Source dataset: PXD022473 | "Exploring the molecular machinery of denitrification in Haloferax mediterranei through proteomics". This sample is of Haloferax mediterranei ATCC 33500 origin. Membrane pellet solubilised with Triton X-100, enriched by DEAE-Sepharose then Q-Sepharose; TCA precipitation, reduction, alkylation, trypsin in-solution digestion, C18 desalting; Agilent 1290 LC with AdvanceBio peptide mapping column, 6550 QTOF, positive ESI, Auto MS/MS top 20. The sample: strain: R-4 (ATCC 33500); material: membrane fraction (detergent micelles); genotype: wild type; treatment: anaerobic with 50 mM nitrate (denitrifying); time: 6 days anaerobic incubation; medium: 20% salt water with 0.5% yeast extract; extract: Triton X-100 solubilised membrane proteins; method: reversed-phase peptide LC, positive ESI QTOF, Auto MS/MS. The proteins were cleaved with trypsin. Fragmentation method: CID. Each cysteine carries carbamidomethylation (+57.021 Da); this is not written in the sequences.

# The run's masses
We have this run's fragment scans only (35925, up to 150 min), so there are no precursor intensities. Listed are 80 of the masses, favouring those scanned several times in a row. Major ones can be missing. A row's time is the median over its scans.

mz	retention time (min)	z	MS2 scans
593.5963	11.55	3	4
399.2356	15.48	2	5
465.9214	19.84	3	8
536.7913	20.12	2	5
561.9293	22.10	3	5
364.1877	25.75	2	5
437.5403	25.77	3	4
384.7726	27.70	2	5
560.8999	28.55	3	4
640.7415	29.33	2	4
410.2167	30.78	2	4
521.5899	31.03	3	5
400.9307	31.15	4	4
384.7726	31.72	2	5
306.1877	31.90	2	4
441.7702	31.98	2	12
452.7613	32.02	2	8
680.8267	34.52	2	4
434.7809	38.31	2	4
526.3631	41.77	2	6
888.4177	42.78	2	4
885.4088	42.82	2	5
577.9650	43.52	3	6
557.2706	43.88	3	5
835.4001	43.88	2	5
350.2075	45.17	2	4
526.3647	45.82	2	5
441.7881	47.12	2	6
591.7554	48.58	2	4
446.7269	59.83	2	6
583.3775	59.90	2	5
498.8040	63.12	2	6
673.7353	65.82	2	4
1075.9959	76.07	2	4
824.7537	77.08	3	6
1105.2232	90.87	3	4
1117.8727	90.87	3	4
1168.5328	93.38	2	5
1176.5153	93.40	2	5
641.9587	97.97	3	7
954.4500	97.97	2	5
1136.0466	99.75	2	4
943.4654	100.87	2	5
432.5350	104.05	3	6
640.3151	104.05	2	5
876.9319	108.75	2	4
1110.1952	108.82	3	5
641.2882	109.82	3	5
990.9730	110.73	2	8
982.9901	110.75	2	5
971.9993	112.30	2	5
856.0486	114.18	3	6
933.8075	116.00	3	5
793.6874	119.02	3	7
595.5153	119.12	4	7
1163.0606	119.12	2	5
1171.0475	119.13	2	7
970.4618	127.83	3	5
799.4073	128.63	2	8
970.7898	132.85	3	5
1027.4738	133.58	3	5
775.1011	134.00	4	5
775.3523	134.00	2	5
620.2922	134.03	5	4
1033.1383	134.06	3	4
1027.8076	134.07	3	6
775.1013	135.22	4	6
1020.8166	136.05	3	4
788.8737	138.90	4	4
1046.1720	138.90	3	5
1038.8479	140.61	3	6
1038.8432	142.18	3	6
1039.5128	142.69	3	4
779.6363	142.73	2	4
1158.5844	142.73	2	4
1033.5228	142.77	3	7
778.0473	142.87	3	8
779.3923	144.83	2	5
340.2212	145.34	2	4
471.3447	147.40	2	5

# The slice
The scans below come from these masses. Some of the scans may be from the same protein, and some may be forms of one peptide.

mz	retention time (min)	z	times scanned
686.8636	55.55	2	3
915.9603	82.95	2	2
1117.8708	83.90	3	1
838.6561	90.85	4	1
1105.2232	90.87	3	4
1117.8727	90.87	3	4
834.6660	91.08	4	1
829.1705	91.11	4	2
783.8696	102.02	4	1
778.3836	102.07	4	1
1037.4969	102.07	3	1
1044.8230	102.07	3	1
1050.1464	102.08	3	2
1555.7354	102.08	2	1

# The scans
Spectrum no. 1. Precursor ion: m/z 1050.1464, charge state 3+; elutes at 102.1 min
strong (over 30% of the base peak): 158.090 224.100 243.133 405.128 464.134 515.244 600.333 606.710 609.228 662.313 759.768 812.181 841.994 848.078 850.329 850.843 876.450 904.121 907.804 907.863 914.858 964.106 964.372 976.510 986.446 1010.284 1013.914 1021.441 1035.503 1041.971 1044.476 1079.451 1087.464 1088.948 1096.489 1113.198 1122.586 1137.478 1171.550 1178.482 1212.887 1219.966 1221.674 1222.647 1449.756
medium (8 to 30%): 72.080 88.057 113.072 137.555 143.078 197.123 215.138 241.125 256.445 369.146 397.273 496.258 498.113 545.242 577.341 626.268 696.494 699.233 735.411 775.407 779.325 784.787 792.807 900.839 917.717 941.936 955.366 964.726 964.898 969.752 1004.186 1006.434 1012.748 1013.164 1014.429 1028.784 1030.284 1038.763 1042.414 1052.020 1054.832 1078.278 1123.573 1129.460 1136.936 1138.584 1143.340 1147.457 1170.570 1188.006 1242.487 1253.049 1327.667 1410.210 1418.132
Peak identities: 662.31 y6, 775.41 y7 +I, 876.45 y8 +T, 1122.59 y10 +FV, 1221.67 y11 +V, 1449.76 y13 +EV, 1171.55 y21^2, 1253.05 y22^2 +Y, 1418.13 y25^2 +NTD, 243.13 b2 +LE, 158.09 y1-NH3, 626.27 b6-H2O, 215.14 a2, 1044.48 precursor-NH3^3, 72.08 V immonium
Best hit: LEANTDYWGEGPNVDEVVFVTIGQNSTR plus a calcium ion in place of two protons (+37.947 Da), site not determined
Certainty: 40%
Competing matches: none

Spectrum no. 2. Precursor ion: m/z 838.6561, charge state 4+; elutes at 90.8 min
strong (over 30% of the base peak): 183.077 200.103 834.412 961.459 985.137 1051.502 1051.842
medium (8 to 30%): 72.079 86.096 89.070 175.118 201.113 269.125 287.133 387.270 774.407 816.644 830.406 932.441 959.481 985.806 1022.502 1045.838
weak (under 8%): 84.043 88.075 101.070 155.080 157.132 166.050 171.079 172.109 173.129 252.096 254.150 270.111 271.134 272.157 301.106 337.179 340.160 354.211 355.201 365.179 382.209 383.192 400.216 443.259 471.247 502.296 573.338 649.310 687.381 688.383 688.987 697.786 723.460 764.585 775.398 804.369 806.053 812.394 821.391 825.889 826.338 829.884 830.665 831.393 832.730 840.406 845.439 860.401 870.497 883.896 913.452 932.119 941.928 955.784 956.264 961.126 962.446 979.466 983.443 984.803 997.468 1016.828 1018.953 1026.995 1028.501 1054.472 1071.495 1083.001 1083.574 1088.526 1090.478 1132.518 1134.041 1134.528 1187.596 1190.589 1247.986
Peak identities: no ion series assigned
Best hit: none found

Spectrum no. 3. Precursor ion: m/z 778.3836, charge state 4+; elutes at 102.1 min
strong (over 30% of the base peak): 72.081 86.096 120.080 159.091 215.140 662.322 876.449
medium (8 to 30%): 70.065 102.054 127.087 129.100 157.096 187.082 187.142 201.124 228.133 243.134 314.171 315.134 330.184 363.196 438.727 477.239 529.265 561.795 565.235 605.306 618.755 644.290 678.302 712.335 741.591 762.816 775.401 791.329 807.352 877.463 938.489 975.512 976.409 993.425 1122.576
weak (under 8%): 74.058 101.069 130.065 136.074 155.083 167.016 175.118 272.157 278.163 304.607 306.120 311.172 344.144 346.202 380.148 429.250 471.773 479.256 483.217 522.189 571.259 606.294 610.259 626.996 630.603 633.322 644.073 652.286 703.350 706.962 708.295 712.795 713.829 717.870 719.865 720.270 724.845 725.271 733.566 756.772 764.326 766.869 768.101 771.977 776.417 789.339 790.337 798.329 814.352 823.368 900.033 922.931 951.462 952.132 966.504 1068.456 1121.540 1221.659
Peak identities: 175.12 y1 +R, 363.20 y3 +ST, 477.24 y4 +N, 605.31 y5 +Q, 662.32 y6 +G, 775.40 y7 +I, 876.45 y8 +T, 438.73 y8^2, 975.51 y9 +V, 1122.58 y10 +F, 561.80 y10^2, 1221.66 y11 +V, 966.50 y18^2, 243.13 b2 +LE, 314.17 b3 +A, 529.27 b5 +NT, 644.29 b6 +D, 807.35 b7 +Y, 993.43 b8 +W, 479.26 y9-H2O^2, 789.34 b7-H2O, 790.34 b7-NH3, 976.41 b8-NH3, 215.14 a2, 201.12 internal-VT, 272.16 internal-TIG, 311.17 internal-PNV, 344.14 internal-VDE, 70.07 P immonium, 72.08 V immonium, 86.10 L/I immonium, 101.07 Q immonium, 102.05 E immonium, 120.08 F immonium, 136.07 Y immonium, 159.09 W immonium
Best hit: LEANTDYWGEGPNVDEVVFVTIGQNSTR
Certainty: 90%
Competing matches: none

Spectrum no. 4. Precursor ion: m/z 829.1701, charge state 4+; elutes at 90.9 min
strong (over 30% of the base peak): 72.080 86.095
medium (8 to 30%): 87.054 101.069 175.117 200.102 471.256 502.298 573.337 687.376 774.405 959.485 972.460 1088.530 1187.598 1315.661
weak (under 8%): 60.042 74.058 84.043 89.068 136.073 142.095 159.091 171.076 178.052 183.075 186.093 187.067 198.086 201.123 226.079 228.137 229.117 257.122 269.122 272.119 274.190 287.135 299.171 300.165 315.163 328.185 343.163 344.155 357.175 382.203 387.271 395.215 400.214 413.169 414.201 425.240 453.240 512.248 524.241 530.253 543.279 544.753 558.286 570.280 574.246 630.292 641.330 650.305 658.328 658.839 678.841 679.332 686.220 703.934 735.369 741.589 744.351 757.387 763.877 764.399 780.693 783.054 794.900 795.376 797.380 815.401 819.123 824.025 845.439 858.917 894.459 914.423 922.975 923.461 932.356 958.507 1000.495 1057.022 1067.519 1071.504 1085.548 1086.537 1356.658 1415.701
Peak identities: 175.12 y1 +R, 274.19 y2 +V, 387.27 y3 +L, 502.30 y4 +D, 573.34 y5 +A, 687.38 y6 +N, 774.41 y7 +S, 845.44 y8 +A, 959.49 y9 +N, 1088.53 y10 +E, 1187.60 y11 +V, 1315.66 y12 +Q, 658.33 y12^2, 794.90 y15^2 +SSV, 858.92 y16^2 +Q, 894.46 y17^2 +A, 922.98 y18^2 +G, 200.10 b2 +AQ, 287.14 b3 +S, 400.21 b4 +L, 471.26 b5 +A, 558.29 b6 +S, 744.35 b8 +GE, 972.46 b10 +LD, 1085.55 b11 +I, 1356.66 b14 +VDG, 757.39 y7-NH3, 1071.50 y10-NH3, 1057.02 y21-NH3^2, 183.08 b2-NH3, 269.12 b3-H2O, 382.20 b4-H2O, 453.24 b5-H2O, 1067.52 b11-H2O, 201.12 internal-SL, 229.12 internal-LD, 257.12 internal-GAQ, 299.17 internal-GLGA, 315.16 internal-SVQ, 328.19 internal-DIV, 343.16 internal-VEN, 344.16 internal-GAQS, 357.18 internal-QVE, 72.08 V immonium, 84.04 E-H2O immonium, 86.10 L/I immonium, 87.05 N immonium
Best hit: AQSLASGELDIVDGLGAQSSVQVENASNADLVR
Certainty: 99%
Competing matches: none

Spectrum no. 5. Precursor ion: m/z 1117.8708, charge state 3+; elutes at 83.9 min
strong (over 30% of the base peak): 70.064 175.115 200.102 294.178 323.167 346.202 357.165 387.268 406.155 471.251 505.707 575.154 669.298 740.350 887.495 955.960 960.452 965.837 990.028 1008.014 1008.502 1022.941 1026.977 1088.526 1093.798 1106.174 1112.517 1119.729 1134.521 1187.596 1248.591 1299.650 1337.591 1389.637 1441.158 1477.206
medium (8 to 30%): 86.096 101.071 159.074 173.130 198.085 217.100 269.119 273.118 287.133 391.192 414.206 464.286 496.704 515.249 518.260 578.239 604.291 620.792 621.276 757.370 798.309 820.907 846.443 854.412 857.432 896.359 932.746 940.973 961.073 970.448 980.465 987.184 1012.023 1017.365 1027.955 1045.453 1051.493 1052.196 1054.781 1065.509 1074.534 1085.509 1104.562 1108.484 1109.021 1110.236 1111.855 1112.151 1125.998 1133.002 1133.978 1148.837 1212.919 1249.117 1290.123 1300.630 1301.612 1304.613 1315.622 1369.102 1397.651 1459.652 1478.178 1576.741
Peak identities: 175.12 y1 +R, 387.27 y3 +LV, 1088.53 y10, 1187.60 y11 +V, 1008.01 y20^2, 1065.51 y21^2 +D, 1304.61 y25^2, 1397.65 y27^2 +GE, 1441.16 y28^2 +S, 1576.74 y31^2 +SLA, 1051.49 y31^3, 200.10 b2 +AQ, 287.13 b3 +S, 471.25 b5 +LA, 857.43 b9, 1337.59 b13, 757.37 y7-NH3, 269.12 b3-H2O, 1111.86 precursor-H2O^3, 273.12 internal-NAS, 86.10 L/I immonium, 101.07 Q immonium
Best hit: AQSLASGELDIVDGLGAQSSVQVENASNADLVR, carrying a calcium ion in place of two protons (+37.947 Da) at an undetermined site
Certainty: 40%
Competing matches: none

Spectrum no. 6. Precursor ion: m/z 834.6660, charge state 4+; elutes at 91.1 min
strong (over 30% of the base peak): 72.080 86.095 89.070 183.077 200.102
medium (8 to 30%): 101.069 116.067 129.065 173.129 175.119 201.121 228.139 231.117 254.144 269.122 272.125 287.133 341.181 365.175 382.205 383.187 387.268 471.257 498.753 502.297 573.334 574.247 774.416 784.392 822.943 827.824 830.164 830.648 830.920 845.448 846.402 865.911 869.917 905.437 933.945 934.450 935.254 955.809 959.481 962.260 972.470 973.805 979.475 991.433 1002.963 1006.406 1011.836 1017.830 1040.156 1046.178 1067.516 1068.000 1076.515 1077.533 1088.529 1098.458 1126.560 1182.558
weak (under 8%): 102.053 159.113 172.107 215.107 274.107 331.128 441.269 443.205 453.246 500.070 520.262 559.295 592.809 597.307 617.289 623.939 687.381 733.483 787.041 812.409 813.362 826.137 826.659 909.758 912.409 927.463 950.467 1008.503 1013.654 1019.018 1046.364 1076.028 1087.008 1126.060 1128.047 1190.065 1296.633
Against scan 4, this peptide measures about 21.98 Da heavier. The peaks in common include that scan's y1, y3, y4, y5, y6, y7, y8 and y9. Moved by the same mass, divided by the ion's charge: scan 4's y16^2 to 869.92, y17^2 to 905.44, y18^2 to 933.95.
Peak identities: 175.12 y1 +R, 387.27 y3 +LV, 502.30 y4 +D, 573.33 y5 +A, 687.38 y6 +N, 774.42 y7 +S, 845.45 y8 +A, 959.48 y9 +N, 869.92 y16^2, 905.44 y17^2 +A, 933.95 y18^2 +G, 1019.02 y20^2 +GL, 1076.52 y21^2 +D, 1126.06 y22^2 +V, 1296.63 y25^2 +LDI, 200.10 b2 +AQ, 287.13 b3 +S, 471.26 b5 +LA, 972.47 b10, 1068.00 y21-NH3^2, 183.08 b2-NH3, 269.12 b3-H2O, 382.21 b4-H2O, 383.19 b4-NH3, 453.25 b5-H2O, 597.31 b7-H2O, 1067.52 b11-H2O, 172.11 a2, 830.16 precursor-H2O^4, 129.07 internal-GA, 173.13 internal-SL-CO, 201.12 internal-SL, 272.13 internal-VDG, 441.27 internal-LDIV, 72.08 V immonium, 86.10 L/I immonium, 101.07 Q immonium, 102.05 E immonium, 934.45 y18^2+i, 1126.56 y22^2+i
Best hit: AQSLASGELDIVDGLGAQSSVQVENASNADLVR and a sodium ion in place of a proton (+21.982 Da), position not fixed by the fragments
Certainty: 90%
Competing matches: none

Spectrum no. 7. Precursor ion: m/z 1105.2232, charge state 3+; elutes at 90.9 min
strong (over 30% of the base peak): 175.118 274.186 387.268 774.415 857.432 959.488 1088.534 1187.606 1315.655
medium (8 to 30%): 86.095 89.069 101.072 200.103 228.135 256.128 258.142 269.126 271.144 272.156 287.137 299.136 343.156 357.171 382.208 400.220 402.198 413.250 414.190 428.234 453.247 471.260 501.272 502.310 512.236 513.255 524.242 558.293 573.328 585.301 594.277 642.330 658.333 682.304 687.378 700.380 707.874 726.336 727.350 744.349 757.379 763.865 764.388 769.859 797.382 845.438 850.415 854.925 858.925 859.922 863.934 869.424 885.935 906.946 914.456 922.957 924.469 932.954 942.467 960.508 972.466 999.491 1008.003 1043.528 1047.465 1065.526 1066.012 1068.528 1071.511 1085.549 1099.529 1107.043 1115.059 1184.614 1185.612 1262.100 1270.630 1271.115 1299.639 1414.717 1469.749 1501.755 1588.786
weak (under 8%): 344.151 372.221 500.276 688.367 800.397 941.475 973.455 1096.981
The same neutral mass as scan 4, at another charge and at about the same time. The peaks in common include scan 4's y8, y9, y10, y11, y12, y12^2, y16^2 and y18^2.
Peak identities: 175.12 y1 +R, 274.19 y2 +V, 387.27 y3 +L, 573.33 y5 +AD, 687.38 y6 +N, 774.42 y7 +S, 845.44 y8 +A, 959.49 y9 +N, 1088.53 y10 +E, 1187.61 y11 +V, 1315.66 y12 +Q, 658.33 y12^2, 1414.72 y13 +V, 707.87 y13^2, 1501.76 y14 +S, 1588.79 y15 +S, 858.93 y16^2 +Q, 922.96 y18^2 +GA, 1008.00 y20^2 +GL, 1065.53 y21^2 +D, 1115.06 y22^2 +V, 200.10 b2 +AQ, 287.14 b3 +S, 400.22 b4 +L, 471.26 b5 +A, 558.29 b6 +S, 744.35 b8 +GE, 857.43 b9 +L, 972.47 b10 +D, 1085.55 b11 +I, 1184.61 b12 +V, 1299.64 b13 +D, 1469.75 b15 +GL, 757.38 y7-NH3, 941.48 y9-H2O, 942.47 y9-NH3, 1071.51 y10-NH3, 585.30 y11-H2O^2, 850.42 y16-NH3^2, 885.94 y17-NH3^2, 914.46 y18-NH3^2, 999.49 y20-NH3^2, 269.13 b3-H2O, 382.21 b4-H2O, 453.25 b5-H2O, 726.34 b8-H2O, 1068.53 b11-NH3, 372.22 a4, 1099.53 precursor-NH3^3, 228.14 internal-VQ, 402.20 internal-QSSV, 86.10 L/I immonium, 101.07 Q immonium, 1185.61 b12+i
Best hit: AQSLASGELDIVDGLGAQSSVQVENASNADLVR
Certainty: 99%
Competing matches: none

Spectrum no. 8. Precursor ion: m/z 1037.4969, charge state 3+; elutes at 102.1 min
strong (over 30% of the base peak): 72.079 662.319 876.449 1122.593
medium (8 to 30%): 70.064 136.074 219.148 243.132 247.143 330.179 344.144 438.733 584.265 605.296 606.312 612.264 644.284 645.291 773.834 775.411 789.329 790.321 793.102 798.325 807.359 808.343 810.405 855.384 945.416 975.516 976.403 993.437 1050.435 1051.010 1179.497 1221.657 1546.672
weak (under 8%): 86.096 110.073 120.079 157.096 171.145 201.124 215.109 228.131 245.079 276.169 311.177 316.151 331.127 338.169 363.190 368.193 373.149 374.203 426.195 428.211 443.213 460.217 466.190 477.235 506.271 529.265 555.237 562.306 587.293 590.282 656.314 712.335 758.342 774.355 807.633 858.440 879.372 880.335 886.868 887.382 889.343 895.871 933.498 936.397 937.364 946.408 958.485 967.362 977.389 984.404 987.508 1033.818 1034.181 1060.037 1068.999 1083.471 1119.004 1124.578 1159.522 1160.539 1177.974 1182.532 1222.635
The same neutral mass as scan 3, at another charge and at about the same time. The peaks in common include scan 3's y5, y6, y7, y8, y8^2, y9, y10 and y11.
Peak identities: 276.17 y2 +TR, 477.24 y4 +NS, 605.30 y5 +Q, 662.32 y6 +G, 775.41 y7 +I, 876.45 y8 +T, 438.73 y8^2, 975.52 y9 +V, 1122.59 y10 +F, 1221.66 y11 +V, 243.13 b2 +LE, 428.21 b4 +AN, 529.27 b5 +T, 644.28 b6 +D, 807.36 b7 +Y, 993.44 b8 +W, 1050.44 b9 +G, 1179.50 b10 +E, 1546.67 b14, 460.22 y4-NH3, 587.29 y5-H2O, 645.29 y6-NH3, 858.44 y8-H2O, 958.49 y9-NH3, 1051.01 y20-NH3^2, 789.33 b7-H2O, 790.32 b7-NH3, 976.40 b8-NH3, 201.12 internal-VT, 219.15 internal-VF-CO, 247.14 internal-VF, 344.14 internal-VDE, 368.19 internal-GPNV, 373.15 internal-WGE, 426.20 internal-PNVD, 443.21 internal-VDEV, 555.24 internal-PNVDE, 70.06 P immonium, 72.08 V immonium, 86.10 L/I immonium, 120.08 F immonium, 136.07 Y immonium
Best hit: LEANTDYWGEGPNVDEVVFVTIGQNSTR
Certainty: 99%
Competing matches: none

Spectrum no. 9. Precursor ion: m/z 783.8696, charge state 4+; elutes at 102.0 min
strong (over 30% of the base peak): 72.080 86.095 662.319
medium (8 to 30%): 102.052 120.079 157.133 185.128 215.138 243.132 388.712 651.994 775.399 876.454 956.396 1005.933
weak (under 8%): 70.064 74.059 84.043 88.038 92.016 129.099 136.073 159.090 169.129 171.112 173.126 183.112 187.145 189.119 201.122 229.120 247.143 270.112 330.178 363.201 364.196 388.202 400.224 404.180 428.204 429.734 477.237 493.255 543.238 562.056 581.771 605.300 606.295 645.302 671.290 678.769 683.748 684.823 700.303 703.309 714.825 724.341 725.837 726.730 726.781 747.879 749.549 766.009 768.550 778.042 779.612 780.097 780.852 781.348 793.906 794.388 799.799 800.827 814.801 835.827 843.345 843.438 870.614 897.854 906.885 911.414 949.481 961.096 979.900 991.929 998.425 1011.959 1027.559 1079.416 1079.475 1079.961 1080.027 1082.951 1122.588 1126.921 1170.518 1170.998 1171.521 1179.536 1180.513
Peak identities: 363.20 y3 +STR, 477.24 y4 +N, 605.30 y5 +Q, 662.32 y6 +G, 775.40 y7 +I, 388.20 y7^2, 876.45 y8 +T, 1122.59 y10 +FV, 793.91 y14^2, 843.44 y15^2 +V, 243.13 b2 +LE, 645.30 y6-NH3, 215.14 a2, 779.61 precursor-NH3^4, 171.11 internal-IG, 173.13 internal-VT-CO, 183.11 internal-VT-H2O, 201.12 internal-VT, 229.12 internal-EV, 247.14 internal-VF, 70.06 P immonium, 72.08 V immonium, 74.06 T immonium, 84.04 E-H2O immonium, 86.10 L/I immonium, 120.08 F immonium, 136.07 Y immonium, 159.09 W immonium
Best hit: LEANTDYWGEGPNVDEVVFVTIGQNSTR + a sodium ion in place of a proton (+21.982 Da) (site open)
Certainty: 40%
Competing matches: none

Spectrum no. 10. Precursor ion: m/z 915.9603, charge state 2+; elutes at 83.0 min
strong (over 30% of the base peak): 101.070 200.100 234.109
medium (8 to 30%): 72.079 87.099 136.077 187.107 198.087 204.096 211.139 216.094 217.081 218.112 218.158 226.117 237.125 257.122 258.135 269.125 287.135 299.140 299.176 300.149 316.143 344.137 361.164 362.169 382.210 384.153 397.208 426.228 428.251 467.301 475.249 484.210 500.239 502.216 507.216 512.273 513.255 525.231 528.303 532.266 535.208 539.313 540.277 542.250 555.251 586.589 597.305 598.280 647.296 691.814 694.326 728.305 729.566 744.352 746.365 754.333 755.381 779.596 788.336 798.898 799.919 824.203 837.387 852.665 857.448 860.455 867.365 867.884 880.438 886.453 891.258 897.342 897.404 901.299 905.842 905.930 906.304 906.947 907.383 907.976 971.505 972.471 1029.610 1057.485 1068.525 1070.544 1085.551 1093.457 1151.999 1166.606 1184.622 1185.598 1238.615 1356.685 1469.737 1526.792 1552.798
Against scan 7, the neutral mass is about 1482.74 Da lighter. Shared peaks include scan 7's b2, b3, b8, b9, b10, b11, b12 and b15.
Peak identities: 234.11 y2 +QS, 362.17 y4 +GA, 475.25 y5 +L, 532.27 y6 +G, 647.30 y7 +D, 746.37 y8 +V, 200.10 b2 +AQ, 287.14 b3 +S, 744.35 b8, 857.45 b9 +L, 972.47 b10 +D, 1085.55 b11 +I, 1184.62 b12 +V, 1356.69 b14 +DG, 1469.74 b15 +L, 1526.79 b16 +G, 216.09 y2-H2O, 217.08 y2-NH3, 1070.54 y11-NH3, 269.13 b3-H2O, 382.21 b4-H2O, 540.28 b6-H2O, 597.31 b7-H2O, 598.28 b7-NH3, 1068.53 b11-NH3, 1166.61 b12-H2O, 906.95 precursor-H2O^2, 257.12 internal-GAQ, 72.08 V immonium, 101.07 Q immonium
Best hit: AQSLASGELDIVDGLGAQS
Certainty: 99%
Competing matches: none

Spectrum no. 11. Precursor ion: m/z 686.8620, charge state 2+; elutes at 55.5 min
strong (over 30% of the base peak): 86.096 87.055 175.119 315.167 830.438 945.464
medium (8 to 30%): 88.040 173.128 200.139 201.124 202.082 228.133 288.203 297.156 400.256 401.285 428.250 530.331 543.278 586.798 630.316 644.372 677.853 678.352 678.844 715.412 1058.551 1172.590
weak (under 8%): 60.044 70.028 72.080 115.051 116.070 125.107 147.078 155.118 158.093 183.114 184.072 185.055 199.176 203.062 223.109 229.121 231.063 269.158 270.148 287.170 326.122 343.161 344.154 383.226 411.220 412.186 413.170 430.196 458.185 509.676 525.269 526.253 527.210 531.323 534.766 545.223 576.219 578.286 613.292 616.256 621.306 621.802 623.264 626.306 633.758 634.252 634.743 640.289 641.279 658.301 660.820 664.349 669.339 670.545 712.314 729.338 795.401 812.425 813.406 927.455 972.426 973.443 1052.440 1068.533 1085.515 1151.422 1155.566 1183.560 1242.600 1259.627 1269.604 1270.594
Peak identities: 175.12 y1 +R, 288.20 y2 +I, 401.29 y3 +I, 530.33 y4 +E, 644.37 y5 +N, 715.41 y6 +A, 830.44 y7 +D, 945.46 y8 +D, 1058.55 y9 +L, 1172.59 y10 +N, 586.80 y10^2, 1259.63 y11 +S, 630.32 y11^2, 201.12 b2 +LS, 315.17 b3 +N, 428.25 b4 +L, 543.28 b5 +D, 658.30 b6 +D, 729.34 b7 +A, 972.43 b9 +NE, 1085.52 b10 +I, 158.09 y1-NH3, 812.43 y7-H2O, 813.41 y7-NH3, 927.46 y8-H2O, 1155.57 y10-NH3, 578.29 y10-NH3^2, 1242.60 y11-NH3, 621.31 y11-H2O^2, 621.80 y11-NH3^2, 183.11 b2-H2O, 297.16 b3-H2O, 411.22 b4-NH3, 525.27 b5-H2O, 526.25 b5-NH3, 640.29 b6-H2O, 641.28 b6-NH3, 712.31 b7-NH3, 173.13 a2, 287.17 a3, 400.26 a4, 677.85 precursor-H2O^2, 678.35 precursor-NH3^2, 184.07 internal-SN-H2O, 200.14 internal-NL-CO, 202.08 internal-SN, 228.13 internal-NL, 231.06 internal-DD, 343.16 internal-NLD, 430.20 internal-SNLD, 458.19 internal-NLDD, 60.04 S immonium, 86.10 L/I immonium, 87.06 N immonium, 88.04 D immonium
Best hit: LSNLDDANEIIR
Certainty: 99%
Competing matches: none

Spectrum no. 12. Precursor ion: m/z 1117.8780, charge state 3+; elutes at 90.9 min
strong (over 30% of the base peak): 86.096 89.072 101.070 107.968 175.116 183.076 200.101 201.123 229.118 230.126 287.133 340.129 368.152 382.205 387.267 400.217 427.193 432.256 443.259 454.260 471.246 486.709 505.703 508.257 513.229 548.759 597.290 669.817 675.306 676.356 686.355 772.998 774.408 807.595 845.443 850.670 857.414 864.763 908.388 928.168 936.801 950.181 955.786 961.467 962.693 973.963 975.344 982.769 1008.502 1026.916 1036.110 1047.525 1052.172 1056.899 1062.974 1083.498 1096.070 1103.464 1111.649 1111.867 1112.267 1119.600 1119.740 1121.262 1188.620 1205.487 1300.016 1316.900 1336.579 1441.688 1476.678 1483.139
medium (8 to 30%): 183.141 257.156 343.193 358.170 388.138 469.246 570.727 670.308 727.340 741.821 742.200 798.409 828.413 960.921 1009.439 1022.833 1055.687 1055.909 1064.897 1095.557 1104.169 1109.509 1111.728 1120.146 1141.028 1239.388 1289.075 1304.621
Peak identities: 175.12 y1 +R, 387.27 y3 +LV, 774.41 y7, 845.44 y8 +A, 1304.62 y25^2, 1476.68 y29^2, 200.10 b2 +AQ, 287.13 b3 +S, 400.22 b4 +L, 857.41 b9, 257.16 y2-NH3, 828.41 y8-NH3, 471.25 y9-H2O^2, 1336.58 y12-NH3, 183.08 b2-NH3, 382.21 b4-H2O, 597.29 b7-H2O, 1111.87 precursor-H2O^3, 86.10 L/I immonium, 101.07 Q immonium
Best hit: AQSLASGELDIVDGLGAQSSVQVENASNADLVR plus a potassium ion in place of a proton (+37.956 Da), site not determined
Certainty: 40%
Competing matches: none

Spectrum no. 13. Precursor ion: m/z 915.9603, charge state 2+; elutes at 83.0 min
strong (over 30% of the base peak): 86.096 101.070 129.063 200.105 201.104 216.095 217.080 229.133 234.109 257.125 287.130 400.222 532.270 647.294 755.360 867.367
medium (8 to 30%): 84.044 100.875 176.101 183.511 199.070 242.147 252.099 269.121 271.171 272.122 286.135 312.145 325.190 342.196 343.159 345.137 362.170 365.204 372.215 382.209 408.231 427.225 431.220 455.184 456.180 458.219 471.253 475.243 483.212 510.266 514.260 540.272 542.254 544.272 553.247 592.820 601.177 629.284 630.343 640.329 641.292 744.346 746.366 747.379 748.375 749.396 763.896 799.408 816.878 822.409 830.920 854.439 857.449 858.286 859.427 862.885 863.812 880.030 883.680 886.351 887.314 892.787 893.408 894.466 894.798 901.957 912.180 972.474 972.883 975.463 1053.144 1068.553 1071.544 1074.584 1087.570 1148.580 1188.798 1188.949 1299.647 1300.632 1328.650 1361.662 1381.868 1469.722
Same precursor as scan 10 and at about the same time. Recurring here: scan 10's b10, b15, y2, y4, y5, y6, y7 and y8.
Peak identities: 234.11 y2 +QS, 362.17 y4 +GA, 475.24 y5 +L, 532.27 y6 +G, 647.29 y7 +D, 746.37 y8 +V, 1087.57 y11 +LDI, 200.11 b2 +AQ, 287.13 b3 +S, 400.22 b4 +L, 471.25 b5 +A, 744.35 b8 +SGE, 857.45 b9 +L, 972.47 b10 +D, 1299.65 b13 +IVD, 1469.72 b15 +GL, 216.10 y2-H2O, 217.08 y2-NH3, 345.14 y4-NH3, 458.22 y5-NH3, 514.26 y6-H2O, 629.28 y7-H2O, 269.12 b3-H2O, 382.21 b4-H2O, 540.27 b6-H2O, 257.13 internal-GAQ, 272.12 internal-VDG, 343.16 internal-DGLG, 84.04 E-H2O immonium, 86.10 L/I immonium, 101.07 Q immonium
Best hit: AQSLASGELDIVDGLGAQS
Certainty: 99%
Competing matches: none

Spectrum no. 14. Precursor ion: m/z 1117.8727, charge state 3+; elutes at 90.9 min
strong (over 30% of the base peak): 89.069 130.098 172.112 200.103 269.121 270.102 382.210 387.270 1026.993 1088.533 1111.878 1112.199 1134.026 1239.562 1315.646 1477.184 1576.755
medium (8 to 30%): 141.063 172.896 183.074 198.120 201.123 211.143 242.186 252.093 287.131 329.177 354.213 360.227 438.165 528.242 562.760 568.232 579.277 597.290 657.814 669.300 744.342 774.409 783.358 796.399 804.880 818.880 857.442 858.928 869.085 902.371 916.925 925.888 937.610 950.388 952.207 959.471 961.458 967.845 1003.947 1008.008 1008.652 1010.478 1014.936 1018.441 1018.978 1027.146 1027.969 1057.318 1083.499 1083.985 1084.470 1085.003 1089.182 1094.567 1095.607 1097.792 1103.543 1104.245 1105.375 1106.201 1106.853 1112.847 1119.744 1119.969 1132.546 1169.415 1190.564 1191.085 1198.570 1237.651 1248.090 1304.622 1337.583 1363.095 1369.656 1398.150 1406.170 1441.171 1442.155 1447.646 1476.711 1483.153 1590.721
Peak identities: 387.27 y3 +LVR, 774.41 y7, 1088.53 y10 +ENA, 1315.65 y12 +QV, 858.93 y16^2, 1008.01 y20^2, 1134.03 y22^2 +VD[+37.9559], 1190.56 y23^2 +I, 1248.09 y24^2 +D, 1304.62 y25^2 +L, 1441.17 y28^2 +SGE, 1476.71 y29^2 +A, 1576.76 y31^2 +SL, 200.10 b2 +AQ, 287.13 b3 +S, 744.34 b8, 857.44 b9 +L, 1337.58 b13, 1239.56 y24-NH3^2, 183.07 b2-NH3, 269.12 b3-H2O, 382.21 b4-H2O, 597.29 b7-H2O, 1111.88 precursor-H2O^3, 1112.20 precursor-NH3^3
Best hit: AQSLASGELDIVDGLGAQSSVQVENASNADLVR and a potassium ion in place of a proton (+37.956 Da), position not fixed by the fragments
Certainty: 40%
Competing matches: none

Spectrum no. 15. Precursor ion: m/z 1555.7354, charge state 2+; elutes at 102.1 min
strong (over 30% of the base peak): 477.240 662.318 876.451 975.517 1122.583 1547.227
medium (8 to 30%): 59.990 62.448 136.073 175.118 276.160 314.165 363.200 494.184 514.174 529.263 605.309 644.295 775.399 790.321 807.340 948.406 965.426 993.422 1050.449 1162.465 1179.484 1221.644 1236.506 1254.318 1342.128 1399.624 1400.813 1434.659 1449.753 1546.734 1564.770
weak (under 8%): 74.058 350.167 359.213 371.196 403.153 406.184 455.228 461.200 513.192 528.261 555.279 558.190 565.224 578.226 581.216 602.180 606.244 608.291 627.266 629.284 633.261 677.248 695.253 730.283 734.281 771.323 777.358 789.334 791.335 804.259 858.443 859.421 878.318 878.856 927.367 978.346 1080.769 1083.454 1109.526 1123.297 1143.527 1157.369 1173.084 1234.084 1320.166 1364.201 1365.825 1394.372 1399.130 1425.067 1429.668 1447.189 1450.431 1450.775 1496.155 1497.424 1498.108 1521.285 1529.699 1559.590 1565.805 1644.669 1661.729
Same neutral mass as scan 8, in a different charge state and at about the same time. Recurring here: that scan's y4, y5, y6, y7, y8, y9, y10 and y11.
Peak identities: 175.12 y1 +R, 276.16 y2 +T, 363.20 y3 +S, 477.24 y4 +N, 605.31 y5 +Q, 662.32 y6 +G, 775.40 y7 +I, 876.45 y8 +T, 975.52 y9 +V, 1122.58 y10 +F, 1221.64 y11 +V, 1449.75 y13 +EV, 1564.77 y14 +D, 1234.08 y22^2, 1342.13 y24^2 +TD, 1399.13 y25^2 +N, 1434.66 y26^2 +A, 314.17 b3 +LEA, 529.26 b5 +NT, 644.30 b6 +D, 807.34 b7 +Y, 993.42 b8 +W, 1050.45 b9 +G, 1179.48 b10 +E, 1236.51 b11 +G, 1661.73 b15, 858.44 y8-H2O, 859.42 y8-NH3, 627.27 b6-NH3, 789.33 b7-H2O, 790.32 b7-NH3, 1162.47 b10-NH3, 1644.67 b15-NH3, 965.43 a8, 1546.73 precursor-H2O^2, 1547.23 precursor-NH3^2, 494.18 internal-NTDY, 74.06 T immonium, 136.07 Y immonium, 1399.62 y25^2+i
Best hit: LEANTDYWGEGPNVDEVVFVTIGQNSTR
Certainty: 99%
Competing matches: none

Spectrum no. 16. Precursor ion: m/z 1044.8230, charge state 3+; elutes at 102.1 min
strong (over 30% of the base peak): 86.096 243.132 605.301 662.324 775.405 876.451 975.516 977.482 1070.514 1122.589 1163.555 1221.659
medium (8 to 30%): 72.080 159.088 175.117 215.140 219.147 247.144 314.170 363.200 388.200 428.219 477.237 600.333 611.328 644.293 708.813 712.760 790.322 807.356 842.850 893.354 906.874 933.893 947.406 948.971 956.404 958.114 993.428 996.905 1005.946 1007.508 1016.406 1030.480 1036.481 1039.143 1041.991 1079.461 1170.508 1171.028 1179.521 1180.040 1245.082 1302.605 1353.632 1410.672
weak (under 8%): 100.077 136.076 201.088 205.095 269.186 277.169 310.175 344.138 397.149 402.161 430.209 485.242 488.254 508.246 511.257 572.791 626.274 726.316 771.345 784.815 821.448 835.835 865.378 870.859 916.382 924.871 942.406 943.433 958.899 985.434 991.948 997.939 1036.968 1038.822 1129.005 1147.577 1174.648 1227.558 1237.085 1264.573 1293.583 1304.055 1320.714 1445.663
Against scan 3, the neutral mass is about 21.94 Da heavier. The peaks in common include scan 3's y4, y5, y6, y7, y8, y9, y10 and y11. Shifted by that mass, divided by the ion's charge: that scan's y18^2 to 977.48.
Peak identities: 175.12 y1 +R, 363.20 y3 +ST, 477.24 y4 +N, 605.30 y5 +Q, 662.32 y6 +G, 775.41 y7 +I, 388.20 y7^2, 876.45 y8 +T, 975.52 y9 +V, 1122.59 y10 +F, 1221.66 y11 +V, 611.33 y11^2, 1320.71 y12 +V, 948.97 y17^2, 977.48 y18^2 +G, 1041.99 y19^2 +E, 1070.51 y20^2 +G, 1163.56 y21^2 +W, 1245.08 y22^2 +Y, 1302.61 y23^2 +D, 1445.66 y26^2 +ANT, 243.13 b2 +LE, 314.17 b3 +A, 428.22 b4 +N, 644.29 b6 +TD, 807.36 b7 +Y, 993.43 b8 +W, 430.21 y8-NH3^2, 1293.58 y23-H2O^2, 511.26 b5-H2O, 626.27 b6-H2O, 790.32 b7-NH3, 215.14 a2, 1038.82 precursor-H2O^3, 1039.14 precursor-NH3^3, 201.09 internal-EA, 219.15 internal-VF-CO, 247.14 internal-VF, 402.16 internal-ANTD, 72.08 V immonium, 86.10 L/I immonium, 136.08 Y immonium
Best hit: LEANTDYWGEGPNVDEVVFVTIGQNSTR + a sodium ion in place of a proton (+21.982 Da) (site open)
Certainty: 90%
Competing matches: none

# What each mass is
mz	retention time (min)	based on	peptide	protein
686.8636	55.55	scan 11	LSNLDDANEIIR	oppA
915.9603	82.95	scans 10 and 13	AQSLASGELDIVDGLGAQS	oppA
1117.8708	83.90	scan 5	AQSLASGELDIVDGLGAQSSVQVENASNADLVR and a calcium ion in place of two protons (+37.947 Da), position not fixed by the fragments (only a guess)	oppA, if the peptide is right
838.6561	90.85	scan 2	not assigned	-
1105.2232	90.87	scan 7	AQSLASGELDIVDGLGAQSSVQVENASNADLVR	oppA
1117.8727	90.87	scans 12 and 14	AQSLASGELDIVDGLGAQSSVQVENASNADLVR + a potassium ion in place of a proton (+37.956 Da) (site open) (only a guess)	oppA, if the peptide is right
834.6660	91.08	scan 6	AQSLASGELDIVDGLGAQSSVQVENASNADLVR + a sodium ion in place of a proton (+21.982 Da) (site open)	oppA
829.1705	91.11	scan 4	AQSLASGELDIVDGLGAQSSVQVENASNADLVR	oppA
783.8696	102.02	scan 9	LEANTDYWGEGPNVDEVVFVTIGQNSTR with a sodium ion in place of a proton (+21.982 Da); the site is not settled (only a guess)	oppA, if the peptide is right
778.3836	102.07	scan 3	LEANTDYWGEGPNVDEVVFVTIGQNSTR	oppA
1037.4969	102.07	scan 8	LEANTDYWGEGPNVDEVVFVTIGQNSTR	oppA
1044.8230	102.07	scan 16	LEANTDYWGEGPNVDEVVFVTIGQNSTR plus a sodium ion in place of a proton (+21.982 Da), site not determined	oppA
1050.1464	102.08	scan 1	LEANTDYWGEGPNVDEVVFVTIGQNSTR with a calcium ion in place of two protons (+37.947 Da); the site is not settled (only a guess)	oppA, if the peptide is right
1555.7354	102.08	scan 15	LEANTDYWGEGPNVDEVVFVTIGQNSTR	oppA

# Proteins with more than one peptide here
- Scans 3, 4, 6, 7, 8, 10, 11, 13, 15 and 16: 4 peptides of ABC transporter substrate-binding protein (oppA, I3R270). These scans cover residues 233-305 of its 572 residues. Scans 1, 5, 9, 12 and 14 may belong here too.